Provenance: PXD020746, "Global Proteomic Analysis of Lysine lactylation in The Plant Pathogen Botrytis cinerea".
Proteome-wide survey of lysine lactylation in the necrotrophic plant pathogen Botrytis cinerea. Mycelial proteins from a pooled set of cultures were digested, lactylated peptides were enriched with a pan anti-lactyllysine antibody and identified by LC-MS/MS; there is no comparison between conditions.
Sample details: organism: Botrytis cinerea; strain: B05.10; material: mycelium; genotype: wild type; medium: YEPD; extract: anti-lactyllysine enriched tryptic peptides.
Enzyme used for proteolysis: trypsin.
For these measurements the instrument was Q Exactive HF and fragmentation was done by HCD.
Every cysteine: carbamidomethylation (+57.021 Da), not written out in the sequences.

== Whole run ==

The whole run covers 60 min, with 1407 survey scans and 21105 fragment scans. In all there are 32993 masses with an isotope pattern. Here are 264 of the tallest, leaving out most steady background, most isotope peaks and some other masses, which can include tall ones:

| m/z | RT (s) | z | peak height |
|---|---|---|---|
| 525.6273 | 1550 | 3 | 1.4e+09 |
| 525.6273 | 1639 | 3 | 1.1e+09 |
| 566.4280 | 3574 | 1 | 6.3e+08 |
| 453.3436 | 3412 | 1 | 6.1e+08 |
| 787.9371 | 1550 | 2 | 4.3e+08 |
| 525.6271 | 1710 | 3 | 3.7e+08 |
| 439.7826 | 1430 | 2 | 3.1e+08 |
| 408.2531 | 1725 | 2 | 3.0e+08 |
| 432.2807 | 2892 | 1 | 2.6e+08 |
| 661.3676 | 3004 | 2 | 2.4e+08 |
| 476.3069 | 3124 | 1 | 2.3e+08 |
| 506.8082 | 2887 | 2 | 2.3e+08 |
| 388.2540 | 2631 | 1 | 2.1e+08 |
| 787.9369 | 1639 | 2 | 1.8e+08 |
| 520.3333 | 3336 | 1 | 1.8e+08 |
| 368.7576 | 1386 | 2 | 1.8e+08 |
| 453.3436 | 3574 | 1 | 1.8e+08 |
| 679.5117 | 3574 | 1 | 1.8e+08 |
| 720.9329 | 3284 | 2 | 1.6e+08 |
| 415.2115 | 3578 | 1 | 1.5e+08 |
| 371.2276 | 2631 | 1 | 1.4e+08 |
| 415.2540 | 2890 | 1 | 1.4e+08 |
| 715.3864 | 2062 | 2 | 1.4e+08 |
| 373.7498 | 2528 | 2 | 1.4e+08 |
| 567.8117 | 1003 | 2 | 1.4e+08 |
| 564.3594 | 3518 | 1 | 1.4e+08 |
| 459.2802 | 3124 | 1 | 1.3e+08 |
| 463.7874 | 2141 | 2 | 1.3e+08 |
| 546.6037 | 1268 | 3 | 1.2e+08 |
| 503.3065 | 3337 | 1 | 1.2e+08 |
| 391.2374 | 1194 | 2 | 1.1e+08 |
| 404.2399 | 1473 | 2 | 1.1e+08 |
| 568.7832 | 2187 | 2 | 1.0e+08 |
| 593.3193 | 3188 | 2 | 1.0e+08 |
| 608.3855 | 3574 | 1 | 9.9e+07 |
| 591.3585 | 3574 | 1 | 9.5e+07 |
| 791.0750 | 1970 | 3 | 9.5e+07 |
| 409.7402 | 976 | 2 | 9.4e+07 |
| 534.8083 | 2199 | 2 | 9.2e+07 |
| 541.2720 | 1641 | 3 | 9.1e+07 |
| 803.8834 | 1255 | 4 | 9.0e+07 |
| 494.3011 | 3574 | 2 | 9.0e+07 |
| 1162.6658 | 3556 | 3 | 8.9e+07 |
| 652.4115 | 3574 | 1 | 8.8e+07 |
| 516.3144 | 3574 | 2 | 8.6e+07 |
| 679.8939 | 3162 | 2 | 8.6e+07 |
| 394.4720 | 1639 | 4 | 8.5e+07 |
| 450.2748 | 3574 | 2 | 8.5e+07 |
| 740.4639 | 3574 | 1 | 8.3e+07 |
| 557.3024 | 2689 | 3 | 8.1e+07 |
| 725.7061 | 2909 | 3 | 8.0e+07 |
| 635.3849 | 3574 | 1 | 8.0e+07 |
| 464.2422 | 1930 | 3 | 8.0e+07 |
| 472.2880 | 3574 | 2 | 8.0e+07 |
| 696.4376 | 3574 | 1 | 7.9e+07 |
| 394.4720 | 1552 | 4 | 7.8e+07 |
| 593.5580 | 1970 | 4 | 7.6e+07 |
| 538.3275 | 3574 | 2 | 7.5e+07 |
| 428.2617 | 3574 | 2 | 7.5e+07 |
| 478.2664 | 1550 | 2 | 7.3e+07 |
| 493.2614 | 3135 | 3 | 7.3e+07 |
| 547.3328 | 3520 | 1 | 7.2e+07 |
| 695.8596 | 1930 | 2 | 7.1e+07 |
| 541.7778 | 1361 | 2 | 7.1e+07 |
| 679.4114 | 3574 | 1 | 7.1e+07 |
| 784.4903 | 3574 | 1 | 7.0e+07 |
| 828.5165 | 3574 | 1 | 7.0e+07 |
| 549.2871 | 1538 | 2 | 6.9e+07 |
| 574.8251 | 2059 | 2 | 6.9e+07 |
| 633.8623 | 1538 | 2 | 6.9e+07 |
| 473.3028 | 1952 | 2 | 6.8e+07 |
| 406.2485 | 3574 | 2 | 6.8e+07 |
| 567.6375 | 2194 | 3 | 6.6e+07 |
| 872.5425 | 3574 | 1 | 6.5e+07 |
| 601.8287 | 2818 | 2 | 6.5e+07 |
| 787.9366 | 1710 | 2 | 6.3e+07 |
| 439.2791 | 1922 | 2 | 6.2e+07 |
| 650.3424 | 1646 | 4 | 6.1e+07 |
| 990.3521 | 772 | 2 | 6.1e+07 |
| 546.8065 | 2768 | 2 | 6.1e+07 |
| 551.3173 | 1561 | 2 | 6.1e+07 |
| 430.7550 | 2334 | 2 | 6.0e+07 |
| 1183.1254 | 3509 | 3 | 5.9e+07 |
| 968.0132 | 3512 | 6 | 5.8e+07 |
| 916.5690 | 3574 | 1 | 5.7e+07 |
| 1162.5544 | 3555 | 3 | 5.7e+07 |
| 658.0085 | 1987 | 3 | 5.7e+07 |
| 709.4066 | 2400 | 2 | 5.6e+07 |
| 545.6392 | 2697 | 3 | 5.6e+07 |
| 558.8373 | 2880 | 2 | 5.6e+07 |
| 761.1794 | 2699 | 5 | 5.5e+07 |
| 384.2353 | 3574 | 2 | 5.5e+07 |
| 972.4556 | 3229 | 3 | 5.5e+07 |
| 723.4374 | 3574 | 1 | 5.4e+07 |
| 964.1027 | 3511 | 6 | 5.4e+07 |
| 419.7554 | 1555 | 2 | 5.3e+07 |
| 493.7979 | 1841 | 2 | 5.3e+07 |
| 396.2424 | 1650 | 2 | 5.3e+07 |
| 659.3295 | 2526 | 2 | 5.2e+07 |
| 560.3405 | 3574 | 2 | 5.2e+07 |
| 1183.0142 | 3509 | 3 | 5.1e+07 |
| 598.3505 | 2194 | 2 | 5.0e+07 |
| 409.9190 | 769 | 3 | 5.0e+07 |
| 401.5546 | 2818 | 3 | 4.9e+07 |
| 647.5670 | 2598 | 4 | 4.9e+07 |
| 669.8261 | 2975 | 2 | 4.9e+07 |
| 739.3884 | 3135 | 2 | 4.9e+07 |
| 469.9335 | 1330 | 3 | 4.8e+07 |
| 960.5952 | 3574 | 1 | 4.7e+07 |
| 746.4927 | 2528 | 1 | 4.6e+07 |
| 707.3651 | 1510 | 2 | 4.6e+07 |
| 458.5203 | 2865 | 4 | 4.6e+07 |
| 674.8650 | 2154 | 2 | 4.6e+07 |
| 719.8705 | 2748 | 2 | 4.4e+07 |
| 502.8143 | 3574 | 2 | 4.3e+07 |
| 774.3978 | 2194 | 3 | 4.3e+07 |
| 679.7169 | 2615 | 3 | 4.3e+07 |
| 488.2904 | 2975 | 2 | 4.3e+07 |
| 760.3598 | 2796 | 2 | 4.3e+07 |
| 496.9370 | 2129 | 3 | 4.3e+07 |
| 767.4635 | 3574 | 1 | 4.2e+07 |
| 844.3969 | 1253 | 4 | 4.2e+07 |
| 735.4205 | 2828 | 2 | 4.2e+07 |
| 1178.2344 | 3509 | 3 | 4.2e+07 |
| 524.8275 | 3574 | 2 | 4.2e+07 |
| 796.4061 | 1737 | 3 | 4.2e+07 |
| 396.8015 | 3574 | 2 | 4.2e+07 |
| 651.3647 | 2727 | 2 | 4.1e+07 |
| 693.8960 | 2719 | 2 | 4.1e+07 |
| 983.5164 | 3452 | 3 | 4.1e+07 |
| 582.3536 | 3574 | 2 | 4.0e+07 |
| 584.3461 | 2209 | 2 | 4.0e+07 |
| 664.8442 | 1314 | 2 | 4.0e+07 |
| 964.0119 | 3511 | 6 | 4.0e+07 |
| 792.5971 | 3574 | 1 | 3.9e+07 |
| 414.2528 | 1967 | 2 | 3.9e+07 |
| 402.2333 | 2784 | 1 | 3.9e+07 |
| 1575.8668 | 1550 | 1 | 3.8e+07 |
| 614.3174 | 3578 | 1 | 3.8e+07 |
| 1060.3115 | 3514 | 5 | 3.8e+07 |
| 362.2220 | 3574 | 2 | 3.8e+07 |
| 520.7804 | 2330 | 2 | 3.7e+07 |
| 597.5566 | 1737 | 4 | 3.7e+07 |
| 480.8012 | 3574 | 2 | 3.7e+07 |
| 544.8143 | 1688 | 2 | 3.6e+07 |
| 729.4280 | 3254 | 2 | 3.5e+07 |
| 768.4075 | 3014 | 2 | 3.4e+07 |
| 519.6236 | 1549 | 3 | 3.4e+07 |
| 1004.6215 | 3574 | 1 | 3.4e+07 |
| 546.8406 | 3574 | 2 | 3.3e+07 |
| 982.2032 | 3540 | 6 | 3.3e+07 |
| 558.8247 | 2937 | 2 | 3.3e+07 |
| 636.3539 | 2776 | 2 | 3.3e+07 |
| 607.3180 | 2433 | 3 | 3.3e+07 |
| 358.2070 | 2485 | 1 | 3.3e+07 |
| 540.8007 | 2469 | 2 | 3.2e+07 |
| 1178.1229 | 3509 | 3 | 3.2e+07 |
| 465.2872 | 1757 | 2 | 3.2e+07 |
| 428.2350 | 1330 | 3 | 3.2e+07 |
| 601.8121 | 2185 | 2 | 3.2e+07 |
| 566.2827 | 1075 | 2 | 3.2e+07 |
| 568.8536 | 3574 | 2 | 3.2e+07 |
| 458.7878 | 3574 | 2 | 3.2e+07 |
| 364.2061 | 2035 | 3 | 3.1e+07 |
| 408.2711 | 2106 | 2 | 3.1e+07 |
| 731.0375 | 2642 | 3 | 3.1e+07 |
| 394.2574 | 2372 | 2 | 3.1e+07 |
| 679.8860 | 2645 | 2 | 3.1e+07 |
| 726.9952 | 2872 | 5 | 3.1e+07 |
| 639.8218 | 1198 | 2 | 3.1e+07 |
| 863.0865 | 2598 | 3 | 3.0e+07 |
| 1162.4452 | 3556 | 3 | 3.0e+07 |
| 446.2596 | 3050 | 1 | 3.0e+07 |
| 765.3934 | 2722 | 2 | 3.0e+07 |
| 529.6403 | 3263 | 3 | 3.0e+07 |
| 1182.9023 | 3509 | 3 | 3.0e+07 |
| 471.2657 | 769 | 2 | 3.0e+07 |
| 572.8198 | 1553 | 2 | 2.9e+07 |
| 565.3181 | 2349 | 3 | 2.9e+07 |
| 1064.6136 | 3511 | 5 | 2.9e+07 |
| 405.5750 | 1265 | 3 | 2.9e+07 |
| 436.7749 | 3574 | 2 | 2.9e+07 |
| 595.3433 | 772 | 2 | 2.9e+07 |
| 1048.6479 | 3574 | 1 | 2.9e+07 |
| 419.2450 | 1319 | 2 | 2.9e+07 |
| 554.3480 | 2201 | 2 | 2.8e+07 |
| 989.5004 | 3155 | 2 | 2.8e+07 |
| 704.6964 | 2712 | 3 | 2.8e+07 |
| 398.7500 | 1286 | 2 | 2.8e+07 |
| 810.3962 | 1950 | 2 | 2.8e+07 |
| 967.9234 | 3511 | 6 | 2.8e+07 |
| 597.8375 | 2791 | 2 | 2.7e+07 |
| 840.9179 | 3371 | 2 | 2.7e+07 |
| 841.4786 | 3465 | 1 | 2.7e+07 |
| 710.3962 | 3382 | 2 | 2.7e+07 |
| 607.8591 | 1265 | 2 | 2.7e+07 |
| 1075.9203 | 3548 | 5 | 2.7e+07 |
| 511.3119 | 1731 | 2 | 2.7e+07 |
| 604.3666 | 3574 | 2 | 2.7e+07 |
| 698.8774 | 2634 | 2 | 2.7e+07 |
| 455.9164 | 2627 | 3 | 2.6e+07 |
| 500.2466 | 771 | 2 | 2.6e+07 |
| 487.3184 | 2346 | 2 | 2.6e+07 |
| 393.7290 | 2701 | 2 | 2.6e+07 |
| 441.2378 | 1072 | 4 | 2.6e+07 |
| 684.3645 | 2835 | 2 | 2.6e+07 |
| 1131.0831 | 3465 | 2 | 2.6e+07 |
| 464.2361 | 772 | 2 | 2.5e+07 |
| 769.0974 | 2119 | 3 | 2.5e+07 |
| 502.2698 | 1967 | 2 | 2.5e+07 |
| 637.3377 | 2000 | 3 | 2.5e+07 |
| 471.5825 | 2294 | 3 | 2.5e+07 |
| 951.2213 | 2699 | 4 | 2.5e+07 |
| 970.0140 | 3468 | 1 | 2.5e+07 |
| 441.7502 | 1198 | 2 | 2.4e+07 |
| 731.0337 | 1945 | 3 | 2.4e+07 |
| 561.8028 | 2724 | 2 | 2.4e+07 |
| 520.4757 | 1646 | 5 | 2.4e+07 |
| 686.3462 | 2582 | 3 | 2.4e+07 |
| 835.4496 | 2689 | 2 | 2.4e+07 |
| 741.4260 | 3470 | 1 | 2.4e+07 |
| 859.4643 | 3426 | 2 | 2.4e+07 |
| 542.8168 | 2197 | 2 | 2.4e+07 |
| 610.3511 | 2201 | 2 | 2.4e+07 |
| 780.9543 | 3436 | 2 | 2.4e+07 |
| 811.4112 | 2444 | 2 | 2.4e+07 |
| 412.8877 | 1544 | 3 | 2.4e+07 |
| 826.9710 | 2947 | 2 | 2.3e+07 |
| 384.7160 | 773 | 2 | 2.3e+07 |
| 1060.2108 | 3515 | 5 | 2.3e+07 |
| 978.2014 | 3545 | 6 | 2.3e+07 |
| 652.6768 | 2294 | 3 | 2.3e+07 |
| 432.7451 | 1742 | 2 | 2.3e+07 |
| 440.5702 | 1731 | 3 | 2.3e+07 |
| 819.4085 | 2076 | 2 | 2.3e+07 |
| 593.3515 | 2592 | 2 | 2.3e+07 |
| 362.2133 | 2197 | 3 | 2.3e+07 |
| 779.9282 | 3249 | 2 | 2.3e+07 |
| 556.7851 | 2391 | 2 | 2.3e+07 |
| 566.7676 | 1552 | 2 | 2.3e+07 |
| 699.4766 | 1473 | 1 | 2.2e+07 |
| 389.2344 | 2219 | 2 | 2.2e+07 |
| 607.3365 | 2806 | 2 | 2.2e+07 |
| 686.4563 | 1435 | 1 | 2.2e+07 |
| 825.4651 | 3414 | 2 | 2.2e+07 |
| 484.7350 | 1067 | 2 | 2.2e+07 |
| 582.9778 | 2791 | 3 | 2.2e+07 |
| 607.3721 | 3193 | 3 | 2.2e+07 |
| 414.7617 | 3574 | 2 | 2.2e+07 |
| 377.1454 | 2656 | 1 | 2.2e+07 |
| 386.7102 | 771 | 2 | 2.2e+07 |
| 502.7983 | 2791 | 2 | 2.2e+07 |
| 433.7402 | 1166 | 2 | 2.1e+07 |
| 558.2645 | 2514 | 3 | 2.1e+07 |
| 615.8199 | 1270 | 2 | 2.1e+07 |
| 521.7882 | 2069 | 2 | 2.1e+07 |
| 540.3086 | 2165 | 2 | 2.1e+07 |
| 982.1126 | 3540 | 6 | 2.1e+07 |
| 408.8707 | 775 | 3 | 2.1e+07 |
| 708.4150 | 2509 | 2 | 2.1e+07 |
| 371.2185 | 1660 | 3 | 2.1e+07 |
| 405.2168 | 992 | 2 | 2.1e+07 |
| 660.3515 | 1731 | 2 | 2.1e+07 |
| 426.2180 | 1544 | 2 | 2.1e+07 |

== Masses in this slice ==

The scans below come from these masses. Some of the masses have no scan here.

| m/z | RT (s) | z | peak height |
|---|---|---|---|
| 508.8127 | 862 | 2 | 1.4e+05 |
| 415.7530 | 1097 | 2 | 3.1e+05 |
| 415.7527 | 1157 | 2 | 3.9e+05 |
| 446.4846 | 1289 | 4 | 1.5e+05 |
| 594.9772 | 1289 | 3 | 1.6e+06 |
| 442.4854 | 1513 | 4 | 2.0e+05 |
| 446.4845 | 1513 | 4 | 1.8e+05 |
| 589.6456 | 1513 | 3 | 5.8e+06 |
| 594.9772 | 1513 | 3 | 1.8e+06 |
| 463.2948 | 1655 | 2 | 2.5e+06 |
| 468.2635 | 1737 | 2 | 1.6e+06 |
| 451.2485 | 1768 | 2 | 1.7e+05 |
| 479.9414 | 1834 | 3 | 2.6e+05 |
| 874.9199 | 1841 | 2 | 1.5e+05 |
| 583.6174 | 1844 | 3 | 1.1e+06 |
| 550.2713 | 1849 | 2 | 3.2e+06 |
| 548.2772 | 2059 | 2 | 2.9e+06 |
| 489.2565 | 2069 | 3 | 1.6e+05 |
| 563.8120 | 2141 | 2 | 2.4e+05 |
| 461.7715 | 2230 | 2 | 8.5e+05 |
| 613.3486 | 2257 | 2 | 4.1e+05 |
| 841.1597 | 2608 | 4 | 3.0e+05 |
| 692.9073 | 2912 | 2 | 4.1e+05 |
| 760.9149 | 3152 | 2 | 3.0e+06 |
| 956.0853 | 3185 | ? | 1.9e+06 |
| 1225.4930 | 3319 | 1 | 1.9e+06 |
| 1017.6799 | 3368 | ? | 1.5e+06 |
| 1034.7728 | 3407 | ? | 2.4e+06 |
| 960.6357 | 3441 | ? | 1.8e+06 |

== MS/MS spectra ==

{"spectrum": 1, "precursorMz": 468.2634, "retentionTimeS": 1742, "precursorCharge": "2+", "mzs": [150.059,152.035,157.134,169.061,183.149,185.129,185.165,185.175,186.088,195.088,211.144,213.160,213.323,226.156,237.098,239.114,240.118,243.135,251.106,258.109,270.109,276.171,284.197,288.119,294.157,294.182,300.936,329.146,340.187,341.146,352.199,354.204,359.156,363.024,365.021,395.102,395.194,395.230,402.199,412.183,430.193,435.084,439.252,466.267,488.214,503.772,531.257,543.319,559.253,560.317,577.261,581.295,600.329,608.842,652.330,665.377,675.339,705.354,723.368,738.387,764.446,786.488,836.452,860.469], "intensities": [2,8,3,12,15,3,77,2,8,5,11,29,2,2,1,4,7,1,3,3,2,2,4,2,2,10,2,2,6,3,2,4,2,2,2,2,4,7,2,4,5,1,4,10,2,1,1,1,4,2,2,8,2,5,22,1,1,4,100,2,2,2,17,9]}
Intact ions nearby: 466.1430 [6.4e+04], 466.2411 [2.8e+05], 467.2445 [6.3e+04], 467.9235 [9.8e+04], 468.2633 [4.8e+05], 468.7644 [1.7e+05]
Candidate peptides: {"VLAADATFK": "99%"}
Ion assignments: 157.134 -> int. LA-CO, 185.129 -> int. LA, 185.165 -> a2, 213.160 -> b2, 258.109 -> int. AAD, 270.109 -> int. DAT-H2O, 276.171 -> y2-H2O, 284.197 -> b3, 288.119 -> int. DAT, 294.182 -> y2, 329.146 -> int. AADA, 359.156 -> int. ADAT, 395.230 -> y3, 466.267 -> y4, 581.295 -> y5, 652.330 -> y6, 705.354 -> y7-H2O, 723.368 -> y7, 836.452 -> y8

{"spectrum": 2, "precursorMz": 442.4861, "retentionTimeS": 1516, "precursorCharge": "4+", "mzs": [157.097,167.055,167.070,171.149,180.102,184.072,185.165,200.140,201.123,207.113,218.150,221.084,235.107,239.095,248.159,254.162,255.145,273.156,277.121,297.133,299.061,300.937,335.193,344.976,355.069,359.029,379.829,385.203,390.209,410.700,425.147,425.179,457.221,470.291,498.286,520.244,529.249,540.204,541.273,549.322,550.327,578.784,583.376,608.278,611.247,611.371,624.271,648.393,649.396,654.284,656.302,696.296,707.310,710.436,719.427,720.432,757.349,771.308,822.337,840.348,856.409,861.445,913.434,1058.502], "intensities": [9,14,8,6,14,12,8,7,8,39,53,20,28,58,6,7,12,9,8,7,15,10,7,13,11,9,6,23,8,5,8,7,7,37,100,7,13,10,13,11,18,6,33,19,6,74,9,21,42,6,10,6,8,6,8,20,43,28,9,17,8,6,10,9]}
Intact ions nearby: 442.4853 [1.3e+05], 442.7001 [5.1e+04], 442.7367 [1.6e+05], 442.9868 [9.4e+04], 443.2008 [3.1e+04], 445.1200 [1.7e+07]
Candidate peptides: {"RPMIIVGSGVTDHADAK": "99%"}
Ion assignments: 200.140 -> y2-H2O, 201.123 -> y2-NH3, 218.150 -> y2, 254.162 -> b2, 385.203 -> b3, 425.179 -> int. TDHA, 457.221 -> y9++, 470.291 -> a4, 498.286 -> b4, 520.244 -> y11-H2O++, 529.249 -> y11++, 541.273 -> y5, 578.784 -> y12++, 583.376 -> a5, 611.371 -> b5, 656.302 -> y6, 710.436 -> b6, 757.349 -> y7, 856.409 -> y8, 913.434 -> y9

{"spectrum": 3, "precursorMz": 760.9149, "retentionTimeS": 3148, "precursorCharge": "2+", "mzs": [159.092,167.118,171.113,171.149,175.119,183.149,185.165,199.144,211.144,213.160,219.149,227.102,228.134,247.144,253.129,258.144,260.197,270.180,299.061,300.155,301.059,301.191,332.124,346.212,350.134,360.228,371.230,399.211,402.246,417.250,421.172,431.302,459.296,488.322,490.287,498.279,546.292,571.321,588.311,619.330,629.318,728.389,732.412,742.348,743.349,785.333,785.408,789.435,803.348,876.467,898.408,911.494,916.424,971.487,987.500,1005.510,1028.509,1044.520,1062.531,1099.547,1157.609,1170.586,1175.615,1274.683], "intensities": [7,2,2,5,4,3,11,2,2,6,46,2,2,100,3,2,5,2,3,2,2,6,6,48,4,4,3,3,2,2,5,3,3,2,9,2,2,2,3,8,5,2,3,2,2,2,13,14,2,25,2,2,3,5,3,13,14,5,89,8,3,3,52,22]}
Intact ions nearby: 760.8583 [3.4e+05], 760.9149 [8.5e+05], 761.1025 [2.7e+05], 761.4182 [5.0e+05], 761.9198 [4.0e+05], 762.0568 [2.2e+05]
Candidate peptides: {"VFVLGESGIETELK": "99%"}
Ion assignments: 171.113 -> int. LG, 185.165 -> int. VL-CO, 213.160 -> int. VL, 219.149 -> a2, 247.144 -> b2, 258.144 -> int. SGI, 260.197 -> y2, 270.180 -> int. VLG, 300.155 -> int. LGE, 346.212 -> b3, 360.228 -> int. FVL, 371.230 -> y3-H2O, 417.250 -> int. FVLG, 431.302 -> a4, 459.296 -> b4, 490.287 -> y4, 588.311 -> y11++, 619.330 -> y5, 732.412 -> y6, 789.435 -> y7, 876.467 -> y8, 987.500 -> y9-H2O, 1005.510 -> y9, 1044.520 -> y10-H2O, 1062.531 -> y10, 1157.609 -> y11-H2O, 1175.615 -> y11, 1274.683 -> y12
Probably mixed in: DSFAAGWGVMVSHR, 2+, precursor 760.36. Ions: 175.119 -> y1, 350.134 -> b3, 399.211 -> y3, 421.172 -> b4, 498.279 -> y4, 629.318 -> y5, 728.389 -> y6, 785.408 -> y7, 971.487 -> y8, 1028.509 -> y9, 1099.547 -> y10, 1170.586 -> y11

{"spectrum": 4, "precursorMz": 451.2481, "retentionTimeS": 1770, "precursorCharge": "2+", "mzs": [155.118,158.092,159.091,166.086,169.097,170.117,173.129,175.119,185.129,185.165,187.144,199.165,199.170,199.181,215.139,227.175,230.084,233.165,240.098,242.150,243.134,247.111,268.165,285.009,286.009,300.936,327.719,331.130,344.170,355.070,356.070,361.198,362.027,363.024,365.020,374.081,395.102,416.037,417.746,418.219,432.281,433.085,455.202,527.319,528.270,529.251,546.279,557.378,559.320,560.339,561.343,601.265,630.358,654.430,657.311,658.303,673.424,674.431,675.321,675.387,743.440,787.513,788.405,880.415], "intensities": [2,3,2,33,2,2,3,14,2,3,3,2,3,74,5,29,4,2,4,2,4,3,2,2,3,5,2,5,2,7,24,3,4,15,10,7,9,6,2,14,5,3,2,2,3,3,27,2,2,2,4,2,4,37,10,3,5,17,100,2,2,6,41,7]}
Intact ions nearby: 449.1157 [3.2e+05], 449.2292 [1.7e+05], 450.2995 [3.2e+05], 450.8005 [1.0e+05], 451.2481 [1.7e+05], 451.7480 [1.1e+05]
Candidate peptides: {"ILEQGWR": "95%"}
Ion assignments: 158.092 -> y1-NH3, 159.091 -> immonium W, 175.119 -> y1, 199.181 -> a2, 215.139 -> int. LE-CO, 227.175 -> b2, 243.134 -> int. LE, 344.170 -> y2-NH3, 361.198 -> y2, 418.219 -> y3, 528.270 -> y4-H2O, 529.251 -> y4-NH3, 546.279 -> y4, 657.311 -> y5-H2O, 675.321 -> y5, 788.405 -> y6

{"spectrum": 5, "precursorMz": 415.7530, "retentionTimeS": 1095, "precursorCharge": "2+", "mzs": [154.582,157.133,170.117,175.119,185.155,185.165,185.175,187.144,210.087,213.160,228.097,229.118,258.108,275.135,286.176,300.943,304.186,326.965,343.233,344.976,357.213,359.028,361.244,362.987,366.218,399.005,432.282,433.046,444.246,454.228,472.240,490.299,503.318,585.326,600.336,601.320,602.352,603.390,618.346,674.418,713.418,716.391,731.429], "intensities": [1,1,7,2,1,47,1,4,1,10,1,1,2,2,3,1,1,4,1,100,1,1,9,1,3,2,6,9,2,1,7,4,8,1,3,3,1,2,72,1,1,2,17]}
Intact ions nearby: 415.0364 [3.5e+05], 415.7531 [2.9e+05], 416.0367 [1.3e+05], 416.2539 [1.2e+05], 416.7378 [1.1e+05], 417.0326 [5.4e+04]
Candidate peptides: {"VLDAAK[hydroxyisobutyryl]K": "45%", "VIDAAK[hydroxyisobutyryl]K": "45%"}
Ion assignments (best match): 185.165 -> a2, 213.160 -> b2, 229.118 -> int. LD, 258.108 -> int. DAA, 286.176 -> int. AK[hydroxyisobutyryl], 343.233 -> y2-H2O, 357.213 -> y6-H2O++, 361.244 -> y2, 366.218 -> y6++, 432.282 -> y3, 472.240 -> int. DAAK[hydroxyisobutyryl], 503.318 -> y4, 600.336 -> y5-H2O, 601.320 -> y5-NH3, 618.346 -> y5, 713.418 -> y6-H2O, 731.429 -> y6

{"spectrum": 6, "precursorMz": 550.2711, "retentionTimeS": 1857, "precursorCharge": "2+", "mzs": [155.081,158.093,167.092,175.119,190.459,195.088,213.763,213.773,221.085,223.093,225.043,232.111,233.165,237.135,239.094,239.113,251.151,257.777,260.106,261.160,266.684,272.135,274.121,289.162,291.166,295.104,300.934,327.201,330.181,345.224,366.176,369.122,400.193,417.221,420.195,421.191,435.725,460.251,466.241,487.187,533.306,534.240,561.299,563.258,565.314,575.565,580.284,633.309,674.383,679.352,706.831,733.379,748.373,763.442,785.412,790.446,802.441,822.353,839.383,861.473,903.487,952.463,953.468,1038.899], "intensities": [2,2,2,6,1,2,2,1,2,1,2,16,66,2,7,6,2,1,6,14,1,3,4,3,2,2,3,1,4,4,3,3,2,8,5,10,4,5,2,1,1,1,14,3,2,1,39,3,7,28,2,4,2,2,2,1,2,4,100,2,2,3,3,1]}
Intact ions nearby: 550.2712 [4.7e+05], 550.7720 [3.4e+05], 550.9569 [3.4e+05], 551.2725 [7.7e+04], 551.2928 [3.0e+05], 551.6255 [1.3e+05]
Candidate peptides: {"FICVYQNR": "99%"}
Ion assignments: 158.093 -> y1-NH3, 175.119 -> y1, 232.111 -> int. CV-CO, 233.165 -> a2, 260.106 -> int. CV, 261.160 -> b2, 272.135 -> y2-NH3, 274.121 -> int. IC, 289.162 -> y2, 400.193 -> y3-NH3, 417.221 -> y3, 420.195 -> y6++, 421.191 -> b3, 563.258 -> y4-NH3, 580.284 -> y4, 679.352 -> y5, 822.353 -> y6-NH3, 839.383 -> y6, 952.463 -> y7, 953.468 -> y7 iso1

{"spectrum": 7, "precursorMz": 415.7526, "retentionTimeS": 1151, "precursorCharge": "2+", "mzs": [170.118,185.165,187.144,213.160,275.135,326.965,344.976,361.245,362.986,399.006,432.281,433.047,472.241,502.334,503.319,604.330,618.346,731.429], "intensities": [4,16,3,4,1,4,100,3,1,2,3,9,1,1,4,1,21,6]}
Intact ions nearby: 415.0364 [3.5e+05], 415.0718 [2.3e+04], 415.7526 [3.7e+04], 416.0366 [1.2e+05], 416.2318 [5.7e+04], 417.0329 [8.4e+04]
Candidate peptides: {"VLDAAK[hydroxyisobutyryl]K": "45%", "VIDAAK[hydroxyisobutyryl]K": "45%"}
Ion assignments (best match): 185.165 -> a2, 213.160 -> b2, 361.245 -> y2, 432.281 -> y3, 472.241 -> int. DAAK[hydroxyisobutyryl], 503.319 -> y4, 618.346 -> y5, 731.429 -> y6

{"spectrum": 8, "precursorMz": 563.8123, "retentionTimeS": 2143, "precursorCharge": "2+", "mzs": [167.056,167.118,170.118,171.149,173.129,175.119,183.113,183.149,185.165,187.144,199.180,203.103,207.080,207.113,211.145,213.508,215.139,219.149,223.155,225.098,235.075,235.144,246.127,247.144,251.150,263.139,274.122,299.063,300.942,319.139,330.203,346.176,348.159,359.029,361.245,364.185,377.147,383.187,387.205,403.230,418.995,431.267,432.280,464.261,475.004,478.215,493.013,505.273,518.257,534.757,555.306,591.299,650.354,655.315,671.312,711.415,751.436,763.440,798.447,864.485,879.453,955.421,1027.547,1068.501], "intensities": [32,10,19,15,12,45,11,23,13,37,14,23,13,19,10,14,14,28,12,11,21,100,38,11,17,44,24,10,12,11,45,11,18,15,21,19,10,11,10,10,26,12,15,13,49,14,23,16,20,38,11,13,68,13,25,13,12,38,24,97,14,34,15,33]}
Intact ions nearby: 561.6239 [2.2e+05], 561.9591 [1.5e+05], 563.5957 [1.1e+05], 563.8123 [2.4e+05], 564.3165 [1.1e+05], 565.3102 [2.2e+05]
Candidate peptides: {"VYTLSMAK[hydroxyisobutyryl]K": "85%"}
Ion assignments: 235.144 -> a2, 263.139 -> b2, 346.176 -> b3-H2O, 361.245 -> y2, 364.185 -> b3, 432.280 -> y3, 505.273 -> y8-H2O++, 650.354 -> y5, 763.440 -> y6, 864.485 -> y7, 1027.547 -> y8

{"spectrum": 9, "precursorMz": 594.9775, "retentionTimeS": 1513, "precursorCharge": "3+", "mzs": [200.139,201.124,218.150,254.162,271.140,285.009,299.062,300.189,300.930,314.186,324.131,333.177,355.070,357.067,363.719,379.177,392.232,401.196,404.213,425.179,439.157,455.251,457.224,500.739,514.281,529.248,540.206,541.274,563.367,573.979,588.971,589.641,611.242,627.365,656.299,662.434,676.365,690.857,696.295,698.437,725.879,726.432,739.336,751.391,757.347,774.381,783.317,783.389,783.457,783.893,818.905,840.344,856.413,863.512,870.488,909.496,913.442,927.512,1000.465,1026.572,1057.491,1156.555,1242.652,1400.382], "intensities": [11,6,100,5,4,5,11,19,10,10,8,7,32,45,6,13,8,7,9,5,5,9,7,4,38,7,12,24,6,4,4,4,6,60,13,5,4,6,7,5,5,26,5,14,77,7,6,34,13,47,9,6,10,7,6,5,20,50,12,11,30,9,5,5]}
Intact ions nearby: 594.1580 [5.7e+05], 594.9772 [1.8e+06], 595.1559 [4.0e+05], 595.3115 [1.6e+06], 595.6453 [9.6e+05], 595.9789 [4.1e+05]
Relative to scan 2, the neutral mass is about 16.00 Da heavier. Recurring here: that scan's y2, y5, y6, y7, y8, y9, y9++ and y11++. Moved by the same mass: scan 2's b3 to 401.196, b4 to 514.281, b5 to 627.365, b6 to 726.432.
Candidate peptides: {"RPM[Oxidation]IIVGSGVTDHADAK": "99%"}
Ion assignments: 200.139 -> y2-H2O, 201.124 -> y2-NH3, 218.150 -> y2, 254.162 -> b2, 271.140 -> y5++, 314.186 -> b5++, 324.131 -> int. DHA, 333.177 -> y3, 363.719 -> b6++, 379.177 -> y7++, 392.232 -> b7++, 401.196 -> b3, 404.213 -> y4, 425.179 -> int. TDHA, 439.157 -> int. DHAD, 455.251 -> b9-H2O++, 457.224 -> y9++, 500.739 -> y10++, 514.281 -> b4, 529.248 -> y11++, 541.274 -> y5, 563.367 -> b5-CH4SO, 588.971 -> precursor-H2O+++, 627.365 -> b5, 656.299 -> y6, 662.434 -> b6-CH4SO, 698.437 -> a6, 725.879 -> b14++, 726.432 -> b6, 739.336 -> y7-H2O, 757.347 -> y7, 774.381 -> b15-H2O++, 783.389 -> b15++, 783.457 -> b7, 783.893 -> b15++ iso1, 818.905 -> b16++, 856.413 -> y8, 863.512 -> b9-CH4SO, 870.488 -> b8, 909.496 -> b9-H2O, 913.442 -> y9, 927.512 -> b9, 1000.465 -> y10, 1026.572 -> b10, 1057.491 -> y11, 1156.555 -> y12, 1242.652 -> b12

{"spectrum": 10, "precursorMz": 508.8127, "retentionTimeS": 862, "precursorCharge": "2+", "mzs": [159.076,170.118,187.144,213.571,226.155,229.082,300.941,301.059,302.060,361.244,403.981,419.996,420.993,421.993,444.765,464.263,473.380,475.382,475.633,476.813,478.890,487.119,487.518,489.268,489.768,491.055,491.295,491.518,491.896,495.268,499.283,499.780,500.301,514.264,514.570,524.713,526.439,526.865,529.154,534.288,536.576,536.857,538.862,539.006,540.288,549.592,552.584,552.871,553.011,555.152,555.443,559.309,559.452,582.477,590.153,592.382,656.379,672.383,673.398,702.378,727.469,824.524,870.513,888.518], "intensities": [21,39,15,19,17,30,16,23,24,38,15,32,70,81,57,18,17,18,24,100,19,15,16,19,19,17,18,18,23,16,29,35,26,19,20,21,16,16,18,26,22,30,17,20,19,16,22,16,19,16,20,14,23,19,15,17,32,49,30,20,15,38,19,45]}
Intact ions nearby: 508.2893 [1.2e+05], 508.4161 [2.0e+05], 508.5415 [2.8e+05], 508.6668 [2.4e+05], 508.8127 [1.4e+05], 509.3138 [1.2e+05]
Candidate peptides: {"KPM[Oxidation]GLIK[hydroxyisobutyryl]K": "30%"}
Ion assignments: 226.155 -> b2, 361.244 -> y2, 444.765 -> y7++, 476.813 -> precursor-CH4SO++, 500.301 -> precursor-NH3++, 592.382 -> b6-CH4SO, 656.379 -> b6, 727.469 -> y6-CH4SO, 824.524 -> y7-CH4SO, 870.513 -> b7, 888.518 -> y7

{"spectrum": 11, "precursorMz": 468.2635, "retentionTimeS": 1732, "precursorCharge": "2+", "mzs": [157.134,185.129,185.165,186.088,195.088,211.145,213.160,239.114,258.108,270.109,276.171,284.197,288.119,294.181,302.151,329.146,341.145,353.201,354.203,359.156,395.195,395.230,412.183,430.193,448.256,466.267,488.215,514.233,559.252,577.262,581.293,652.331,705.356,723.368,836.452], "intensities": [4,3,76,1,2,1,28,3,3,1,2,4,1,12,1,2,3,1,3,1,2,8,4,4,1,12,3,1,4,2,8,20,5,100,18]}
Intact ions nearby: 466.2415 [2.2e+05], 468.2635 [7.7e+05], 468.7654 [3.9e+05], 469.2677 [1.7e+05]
Same precursor as scan 1 and at about the same time. Recurring here: scan 1's b3, y2, y3, y4, y5, y6, y7 and y8.
Candidate peptides: {"VLAADATFK": "99%"}
Ion assignments: 157.134 -> int. LA-CO, 185.129 -> int. LA, 185.165 -> a2, 213.160 -> b2, 258.108 -> int. AAD, 270.109 -> int. DAT-H2O, 276.171 -> y2-H2O, 284.197 -> b3, 288.119 -> int. DAT, 294.181 -> y2, 329.146 -> int. AADA, 359.156 -> int. ADAT, 395.230 -> y3, 448.256 -> y4-H2O, 466.267 -> y4, 581.293 -> y5, 652.331 -> y6, 705.356 -> y7-H2O, 723.368 -> y7, 836.452 -> y8

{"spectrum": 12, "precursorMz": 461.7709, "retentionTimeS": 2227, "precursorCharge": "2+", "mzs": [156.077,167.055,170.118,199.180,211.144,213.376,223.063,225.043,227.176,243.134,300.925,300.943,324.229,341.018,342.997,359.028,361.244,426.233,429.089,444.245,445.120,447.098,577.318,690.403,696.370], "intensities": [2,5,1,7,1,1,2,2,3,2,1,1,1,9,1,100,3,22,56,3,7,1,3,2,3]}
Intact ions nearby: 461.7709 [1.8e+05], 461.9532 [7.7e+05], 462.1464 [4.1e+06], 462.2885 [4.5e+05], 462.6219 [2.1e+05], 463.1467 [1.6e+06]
Candidate peptides: no confident match

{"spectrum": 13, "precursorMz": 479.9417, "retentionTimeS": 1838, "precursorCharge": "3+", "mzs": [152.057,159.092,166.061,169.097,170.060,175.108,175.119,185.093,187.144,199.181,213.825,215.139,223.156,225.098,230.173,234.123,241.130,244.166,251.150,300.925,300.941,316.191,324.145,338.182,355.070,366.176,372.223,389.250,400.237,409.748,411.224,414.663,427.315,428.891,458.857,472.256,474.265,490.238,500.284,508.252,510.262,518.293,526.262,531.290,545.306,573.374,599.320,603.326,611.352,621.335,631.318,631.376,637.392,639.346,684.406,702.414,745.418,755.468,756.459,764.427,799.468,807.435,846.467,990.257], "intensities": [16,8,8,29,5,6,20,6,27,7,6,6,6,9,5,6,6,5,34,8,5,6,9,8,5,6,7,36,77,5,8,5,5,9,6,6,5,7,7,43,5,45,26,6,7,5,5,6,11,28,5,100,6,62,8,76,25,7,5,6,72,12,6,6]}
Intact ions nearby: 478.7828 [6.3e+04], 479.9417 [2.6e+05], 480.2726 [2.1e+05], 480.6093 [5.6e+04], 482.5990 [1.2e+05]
Candidate peptides: {"IHSTSLPALEK[hydroxyisobutyryl]R": "90%"}
Ion assignments: 169.097 -> int. PA, 175.119 -> y1, 223.156 -> a2, 225.098 -> int. HS, 251.150 -> b2, 316.191 -> y4++, 338.182 -> b3, 372.223 -> y2-NH3, 389.250 -> y2, 400.237 -> y6++, 411.224 -> int. PALE, 474.265 -> precursor-NH3+++, 500.284 -> y3-H2O, 508.252 -> b5-H2O, 518.293 -> y3, 526.262 -> b5, 611.352 -> a6, 621.335 -> b6-H2O, 631.376 -> y4, 639.346 -> b6, 684.406 -> y5-H2O, 702.414 -> y5, 799.468 -> y6, 807.435 -> b8

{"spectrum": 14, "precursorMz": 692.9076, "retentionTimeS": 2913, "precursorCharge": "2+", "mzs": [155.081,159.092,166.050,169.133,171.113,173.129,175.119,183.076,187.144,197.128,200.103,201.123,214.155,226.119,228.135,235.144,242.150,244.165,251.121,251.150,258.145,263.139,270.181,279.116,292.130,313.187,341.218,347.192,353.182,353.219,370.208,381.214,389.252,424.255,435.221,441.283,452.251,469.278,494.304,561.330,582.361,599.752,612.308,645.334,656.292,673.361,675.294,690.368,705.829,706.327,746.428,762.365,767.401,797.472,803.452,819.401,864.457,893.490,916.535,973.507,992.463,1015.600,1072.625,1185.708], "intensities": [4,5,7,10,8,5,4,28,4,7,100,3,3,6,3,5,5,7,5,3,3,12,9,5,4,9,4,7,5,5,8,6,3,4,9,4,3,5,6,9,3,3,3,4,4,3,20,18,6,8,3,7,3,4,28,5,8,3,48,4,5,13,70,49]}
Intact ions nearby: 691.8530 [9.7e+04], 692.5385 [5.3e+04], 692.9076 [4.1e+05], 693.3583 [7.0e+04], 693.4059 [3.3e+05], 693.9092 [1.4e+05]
Candidate peptides: {"AQIGVLLEK[hydroxyisobutyryl]AEK": "90%"}
Ion assignments: 171.113 -> int. IG, 183.076 -> b2-NH3, 200.103 -> b2, 214.155 -> int. QI-CO, 242.150 -> int. QI, 258.145 -> y2-H2O, 270.181 -> int. IGV, 313.187 -> b3, 347.192 -> y3, 353.182 -> b4-NH3, 370.208 -> b4, 441.283 -> a5, 452.251 -> b5-NH3, 469.278 -> b5, 582.361 -> b6, 690.368 -> y5, 803.452 -> y6, 916.535 -> y7, 1015.600 -> y8, 1072.625 -> y9, 1185.708 -> y10

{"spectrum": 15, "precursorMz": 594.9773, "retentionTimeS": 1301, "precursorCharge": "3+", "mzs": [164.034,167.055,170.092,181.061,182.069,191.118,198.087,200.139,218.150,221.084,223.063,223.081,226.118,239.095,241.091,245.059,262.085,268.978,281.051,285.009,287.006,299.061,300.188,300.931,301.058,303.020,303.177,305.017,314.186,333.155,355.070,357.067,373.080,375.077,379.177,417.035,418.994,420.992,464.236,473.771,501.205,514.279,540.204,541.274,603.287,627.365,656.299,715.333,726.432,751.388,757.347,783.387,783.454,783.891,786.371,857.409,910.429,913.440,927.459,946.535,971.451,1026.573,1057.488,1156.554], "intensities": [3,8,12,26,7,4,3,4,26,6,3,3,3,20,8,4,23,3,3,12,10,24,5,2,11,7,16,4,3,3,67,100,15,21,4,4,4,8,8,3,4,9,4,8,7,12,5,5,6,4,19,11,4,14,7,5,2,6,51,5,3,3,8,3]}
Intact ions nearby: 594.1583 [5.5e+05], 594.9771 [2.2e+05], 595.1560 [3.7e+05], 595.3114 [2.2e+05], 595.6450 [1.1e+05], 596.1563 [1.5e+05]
Same precursor as scan 9, but 4 min earlier. Shared peaks include scan 9's y2, y5, y6, y7, y7++, y9, y11 and y12.
Candidate peptides: {"RPM[Oxidation]IIVGSGVTDHADAK": "99%"}
Ion assignments: 200.139 -> y2-H2O, 218.150 -> y2, 314.186 -> b5++, 379.177 -> y7++, 514.279 -> b4, 541.274 -> y5, 627.365 -> b5, 656.299 -> y6, 726.432 -> b6, 757.347 -> y7, 783.387 -> b15++, 783.454 -> b7, 783.891 -> b15++ iso1, 913.440 -> y9, 1026.573 -> b10, 1057.488 -> y11, 1156.554 -> y12

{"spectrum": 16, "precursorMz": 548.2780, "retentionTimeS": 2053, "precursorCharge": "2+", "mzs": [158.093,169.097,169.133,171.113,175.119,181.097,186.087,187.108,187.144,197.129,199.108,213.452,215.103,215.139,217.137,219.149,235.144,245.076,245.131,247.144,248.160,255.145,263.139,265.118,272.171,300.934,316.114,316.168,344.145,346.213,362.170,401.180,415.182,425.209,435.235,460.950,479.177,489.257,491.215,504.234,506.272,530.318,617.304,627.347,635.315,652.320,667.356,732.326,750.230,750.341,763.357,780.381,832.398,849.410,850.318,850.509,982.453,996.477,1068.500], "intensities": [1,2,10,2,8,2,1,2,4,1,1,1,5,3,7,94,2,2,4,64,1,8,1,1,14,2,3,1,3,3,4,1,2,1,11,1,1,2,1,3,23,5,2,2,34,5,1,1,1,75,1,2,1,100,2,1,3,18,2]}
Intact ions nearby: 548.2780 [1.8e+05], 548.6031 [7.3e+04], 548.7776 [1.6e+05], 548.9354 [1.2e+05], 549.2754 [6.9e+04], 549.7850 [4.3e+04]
Candidate peptides: {"VFVDEAYPR": "99%"}
Ion assignments: 158.093 -> y1-NH3, 175.119 -> y1, 187.108 -> int. VD-CO, 215.103 -> int. VD, 219.149 -> a2, 245.076 -> int. DE, 247.144 -> b2, 255.145 -> y2-NH3, 272.171 -> y2, 316.114 -> int. DEA, 344.145 -> int. VDE, 346.213 -> b3, 362.170 -> int. FVD, 415.182 -> int. VDEA, 425.209 -> y7++, 435.235 -> y3, 479.177 -> int. DEAY, 491.215 -> int. FVDE, 506.272 -> y4, 617.304 -> y5-H2O, 635.315 -> y5, 732.326 -> y6-H2O, 750.341 -> y6, 849.410 -> y7, 996.477 -> y8

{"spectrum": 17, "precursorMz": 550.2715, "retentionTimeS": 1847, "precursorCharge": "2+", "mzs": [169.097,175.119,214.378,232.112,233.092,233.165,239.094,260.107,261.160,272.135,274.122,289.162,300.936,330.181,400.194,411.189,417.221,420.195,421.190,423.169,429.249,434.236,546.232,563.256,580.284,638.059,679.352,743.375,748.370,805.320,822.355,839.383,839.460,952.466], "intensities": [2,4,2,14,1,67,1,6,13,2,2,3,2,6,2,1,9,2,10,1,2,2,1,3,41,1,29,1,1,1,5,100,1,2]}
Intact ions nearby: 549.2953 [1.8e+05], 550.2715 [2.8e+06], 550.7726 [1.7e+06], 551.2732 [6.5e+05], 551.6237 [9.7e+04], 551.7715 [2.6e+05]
The same precursor as scan 6 and at about the same time. Shared peaks include that scan's y1, y2, y3, y4, y5, y6, y6++ and y7.
Candidate peptides: {"FICVYQNR": "99%"}
Ion assignments: 175.119 -> y1, 232.112 -> int. CV-CO, 233.165 -> a2, 260.107 -> int. CV, 261.160 -> b2, 272.135 -> y2-NH3, 274.122 -> int. IC, 289.162 -> y2, 400.194 -> y3-NH3, 417.221 -> y3, 420.195 -> y6++, 421.190 -> b3, 423.169 -> int. CVY, 563.256 -> y4-NH3, 580.284 -> y4, 679.352 -> y5, 822.355 -> y6-NH3, 839.383 -> y6, 952.466 -> y7

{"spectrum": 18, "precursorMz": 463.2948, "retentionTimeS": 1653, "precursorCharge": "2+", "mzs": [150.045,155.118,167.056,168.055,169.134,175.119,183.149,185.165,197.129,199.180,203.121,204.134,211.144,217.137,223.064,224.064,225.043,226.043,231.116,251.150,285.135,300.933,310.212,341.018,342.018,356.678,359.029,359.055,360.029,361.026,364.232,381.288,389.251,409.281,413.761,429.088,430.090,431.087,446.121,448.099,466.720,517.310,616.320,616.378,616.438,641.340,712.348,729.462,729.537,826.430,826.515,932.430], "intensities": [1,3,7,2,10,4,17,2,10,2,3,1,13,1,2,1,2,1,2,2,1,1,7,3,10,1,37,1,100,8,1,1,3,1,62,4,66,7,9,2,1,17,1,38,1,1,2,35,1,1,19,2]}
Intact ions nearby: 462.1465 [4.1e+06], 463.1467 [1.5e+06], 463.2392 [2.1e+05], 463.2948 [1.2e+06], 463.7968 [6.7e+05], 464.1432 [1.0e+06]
Candidate peptides: {"VPLVQK[hydroxyisobutyryl]R": "90%"}
Ion assignments: 169.134 -> a2, 175.119 -> y1, 197.129 -> b2, 310.212 -> b3, 381.288 -> a4, 389.251 -> y2, 409.281 -> b4, 413.761 -> y6++, 517.310 -> y3, 616.378 -> y4, 729.462 -> y5, 826.515 -> y6

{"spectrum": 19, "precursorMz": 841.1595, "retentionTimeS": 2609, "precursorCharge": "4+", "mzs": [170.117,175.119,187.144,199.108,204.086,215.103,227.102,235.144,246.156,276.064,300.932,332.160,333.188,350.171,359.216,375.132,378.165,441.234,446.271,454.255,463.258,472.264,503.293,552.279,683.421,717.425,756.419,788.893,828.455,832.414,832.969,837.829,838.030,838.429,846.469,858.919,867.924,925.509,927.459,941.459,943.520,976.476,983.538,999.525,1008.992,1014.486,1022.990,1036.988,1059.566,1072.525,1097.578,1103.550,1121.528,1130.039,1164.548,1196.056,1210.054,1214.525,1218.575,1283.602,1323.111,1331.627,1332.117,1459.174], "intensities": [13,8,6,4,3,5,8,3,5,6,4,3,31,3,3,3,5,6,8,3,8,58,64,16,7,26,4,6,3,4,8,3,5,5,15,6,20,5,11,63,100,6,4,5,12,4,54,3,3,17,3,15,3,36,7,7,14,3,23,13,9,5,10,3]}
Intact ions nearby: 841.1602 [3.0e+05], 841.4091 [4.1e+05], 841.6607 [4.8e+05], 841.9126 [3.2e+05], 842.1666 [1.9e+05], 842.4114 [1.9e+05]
Candidate peptides: {"VSYLTEQTSHHPPVSAFYVDCPEK[hydroxyisobutyryl]GISAR": "90%"}
Ion assignments: 175.119 -> y1, 199.108 -> int. PE-CO, 215.103 -> int. VD, 227.102 -> int. PE, 246.156 -> y2, 276.064 -> int. DC, 332.160 -> b3-H2O, 333.188 -> y3, 350.171 -> b3, 359.216 -> y6++, 375.132 -> int. VDC, 378.165 -> int. YVD, 441.234 -> int. PEK[hydroxyisobutyryl], 446.271 -> y4, 463.258 -> b4, 472.264 -> y8++, 503.293 -> y5, 552.279 -> y9++, 717.425 -> y6, 788.893 -> b14++, 828.455 -> y7-H2O, 832.414 -> b15++, 846.469 -> y7, 858.919 -> b16-H2O++, 867.924 -> b16++, 925.509 -> y8-H2O, 941.459 -> b17++, 943.520 -> y8, 1014.486 -> b18-NH3++, 1022.990 -> b18++, 1072.525 -> b19++, 1103.550 -> y9, 1121.528 -> b20-NH3++, 1130.039 -> b20++, 1210.054 -> b21++, 1218.575 -> y10, 1283.602 -> b11, 1323.111 -> b23++

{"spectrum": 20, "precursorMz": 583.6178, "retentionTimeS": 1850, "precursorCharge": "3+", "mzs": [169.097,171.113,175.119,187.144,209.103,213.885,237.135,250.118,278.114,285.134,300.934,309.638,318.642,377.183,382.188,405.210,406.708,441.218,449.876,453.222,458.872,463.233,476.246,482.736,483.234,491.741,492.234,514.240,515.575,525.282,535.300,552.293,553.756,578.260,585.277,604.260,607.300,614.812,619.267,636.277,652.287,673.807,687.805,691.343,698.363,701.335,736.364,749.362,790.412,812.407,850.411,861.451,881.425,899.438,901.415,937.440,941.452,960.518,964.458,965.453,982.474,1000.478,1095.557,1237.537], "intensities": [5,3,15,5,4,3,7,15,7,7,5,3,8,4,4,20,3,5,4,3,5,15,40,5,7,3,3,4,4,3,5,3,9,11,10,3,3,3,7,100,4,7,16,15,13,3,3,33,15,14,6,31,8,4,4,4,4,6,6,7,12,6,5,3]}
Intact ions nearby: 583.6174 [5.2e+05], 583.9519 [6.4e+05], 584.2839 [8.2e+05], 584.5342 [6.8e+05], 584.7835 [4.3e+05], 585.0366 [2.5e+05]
Candidate peptides: {"NYVHALNSTLCATER": "99%"}
Ion assignments: 175.119 -> y1, 209.103 -> int. HA, 237.135 -> int. VH, 250.118 -> a2, 278.114 -> b2, 309.638 -> y5-H2O++, 318.642 -> y5++, 377.183 -> b3, 405.210 -> y3, 406.708 -> b7++, 441.218 -> b8-H2O++, 476.246 -> y4, 491.741 -> b9-H2O++, 492.234 -> b9-NH3++, 514.240 -> b4, 585.277 -> b5, 636.277 -> y5, 698.363 -> b6, 736.364 -> y13++, 749.362 -> y6, 812.407 -> b7, 850.411 -> y7, 881.425 -> b8-H2O, 899.438 -> b8, 937.440 -> y8, 982.474 -> b9-H2O, 1000.478 -> b9, 1095.557 -> b10-H2O
Probably mixed in: APFHVSSAHGDMHVAVIDCGVK, 4+, precursor 584.28. Ions: 169.097 -> b2, 453.222 -> b4, 463.233 -> y4, 552.293 -> b5, 578.260 -> y5, 691.343 -> y6, 790.412 -> y7, 861.451 -> y8, 960.518 -> y9, 1237.537 -> b12

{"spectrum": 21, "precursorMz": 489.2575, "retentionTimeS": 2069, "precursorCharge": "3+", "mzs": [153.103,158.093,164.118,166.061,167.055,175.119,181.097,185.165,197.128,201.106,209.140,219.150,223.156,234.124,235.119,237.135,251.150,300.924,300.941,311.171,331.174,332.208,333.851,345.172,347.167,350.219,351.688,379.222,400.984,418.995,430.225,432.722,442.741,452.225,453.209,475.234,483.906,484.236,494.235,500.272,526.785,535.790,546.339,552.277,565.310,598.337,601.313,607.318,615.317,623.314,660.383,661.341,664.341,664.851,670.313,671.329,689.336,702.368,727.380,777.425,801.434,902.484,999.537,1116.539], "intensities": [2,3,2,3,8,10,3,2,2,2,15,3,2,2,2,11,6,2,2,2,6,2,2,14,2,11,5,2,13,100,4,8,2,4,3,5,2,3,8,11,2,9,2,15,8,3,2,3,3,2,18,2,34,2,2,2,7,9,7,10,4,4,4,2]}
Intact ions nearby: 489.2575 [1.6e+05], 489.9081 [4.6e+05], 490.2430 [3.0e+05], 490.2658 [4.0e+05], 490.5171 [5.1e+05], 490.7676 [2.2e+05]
Candidate peptides: {"HVISDHLGIFGDR": "99%"}
Ion assignments: 158.093 -> y1-NH3, 175.119 -> y1, 209.140 -> a2, 237.135 -> b2, 332.208 -> b3-H2O, 345.172 -> b6++, 347.167 -> y3, 350.219 -> b3, 430.225 -> b8++, 453.209 -> int. ISDH, 494.235 -> y4, 552.277 -> b5, 607.318 -> y5, 615.317 -> y11++, 661.341 -> a6, 664.341 -> y6, 664.851 -> y12++, 671.329 -> b6-H2O, 689.336 -> b6, 777.425 -> y7, 1116.539 -> y10

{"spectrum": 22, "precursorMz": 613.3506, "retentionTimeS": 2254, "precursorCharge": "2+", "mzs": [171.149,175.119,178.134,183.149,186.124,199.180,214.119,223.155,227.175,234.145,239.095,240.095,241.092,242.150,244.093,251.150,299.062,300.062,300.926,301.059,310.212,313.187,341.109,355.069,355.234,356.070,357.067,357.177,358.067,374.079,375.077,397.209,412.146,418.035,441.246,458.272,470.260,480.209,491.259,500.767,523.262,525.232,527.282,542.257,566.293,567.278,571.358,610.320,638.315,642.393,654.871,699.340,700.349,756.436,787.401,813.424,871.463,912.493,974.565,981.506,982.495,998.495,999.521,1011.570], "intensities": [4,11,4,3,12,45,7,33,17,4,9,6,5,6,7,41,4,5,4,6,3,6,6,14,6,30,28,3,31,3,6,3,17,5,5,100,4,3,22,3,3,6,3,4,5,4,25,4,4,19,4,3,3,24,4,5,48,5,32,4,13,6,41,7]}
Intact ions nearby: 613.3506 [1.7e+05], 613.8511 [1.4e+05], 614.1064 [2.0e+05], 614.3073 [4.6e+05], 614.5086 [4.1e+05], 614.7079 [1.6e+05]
Candidate peptides: {"LLQDNALPSVR": "99%"}
Ion assignments: 175.119 -> y1, 199.180 -> a2, 227.175 -> b2, 242.150 -> int. LQ, 244.093 -> int. QD, 313.187 -> y6-NH3++, 355.234 -> b3, 357.177 -> int. LQD, 441.246 -> y4-NH3, 458.272 -> y4, 470.260 -> b4, 491.259 -> y9-H2O++, 566.293 -> b5-H2O, 567.278 -> b5-NH3, 571.358 -> y5, 638.315 -> b6-NH3, 642.393 -> y6, 756.436 -> y7, 871.463 -> y8, 981.506 -> y9-H2O, 982.495 -> y9-NH3, 999.521 -> y9

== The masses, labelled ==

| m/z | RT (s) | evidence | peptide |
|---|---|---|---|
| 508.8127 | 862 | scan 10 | KPM[Oxidation]GLIK[hydroxyisobutyryl]K (only a guess) |
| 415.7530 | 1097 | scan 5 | VLDAAK[hydroxyisobutyryl]K (I or L uncertain) |
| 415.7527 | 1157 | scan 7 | VLDAAK[hydroxyisobutyryl]K (I or L uncertain) |
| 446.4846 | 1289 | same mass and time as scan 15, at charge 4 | RPM[Oxidation]IIVGSGVTDHADAK |
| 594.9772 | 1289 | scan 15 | RPM[Oxidation]IIVGSGVTDHADAK |
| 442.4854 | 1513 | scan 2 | RPMIIVGSGVTDHADAK |
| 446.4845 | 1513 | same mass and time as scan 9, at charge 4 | RPM[Oxidation]IIVGSGVTDHADAK |
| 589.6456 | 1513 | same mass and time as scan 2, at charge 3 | RPMIIVGSGVTDHADAK |
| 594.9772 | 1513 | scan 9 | RPM[Oxidation]IIVGSGVTDHADAK |
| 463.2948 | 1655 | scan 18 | VPLVQK[hydroxyisobutyryl]R |
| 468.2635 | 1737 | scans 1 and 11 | VLAADATFK |
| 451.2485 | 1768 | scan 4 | ILEQGWR |
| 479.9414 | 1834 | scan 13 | IHSTSLPALEK[hydroxyisobutyryl]R |
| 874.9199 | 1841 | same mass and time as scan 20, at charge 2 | NYVHALNSTLCATER |
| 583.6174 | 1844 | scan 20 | NYVHALNSTLCATER |
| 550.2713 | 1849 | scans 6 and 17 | FICVYQNR |
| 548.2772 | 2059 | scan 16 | VFVDEAYPR |
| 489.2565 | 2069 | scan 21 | HVISDHLGIFGDR |
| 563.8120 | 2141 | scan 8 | VYTLSMAK[hydroxyisobutyryl]K |
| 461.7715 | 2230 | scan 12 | not assigned |
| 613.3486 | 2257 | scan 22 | LLQDNALPSVR |
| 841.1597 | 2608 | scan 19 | VSYLTEQTSHHPPVSAFYVDCPEK[hydroxyisobutyryl]GISAR |
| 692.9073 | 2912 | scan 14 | AQIGVLLEK[hydroxyisobutyryl]AEK |
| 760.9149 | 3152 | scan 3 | VFVLGESGIETELK |
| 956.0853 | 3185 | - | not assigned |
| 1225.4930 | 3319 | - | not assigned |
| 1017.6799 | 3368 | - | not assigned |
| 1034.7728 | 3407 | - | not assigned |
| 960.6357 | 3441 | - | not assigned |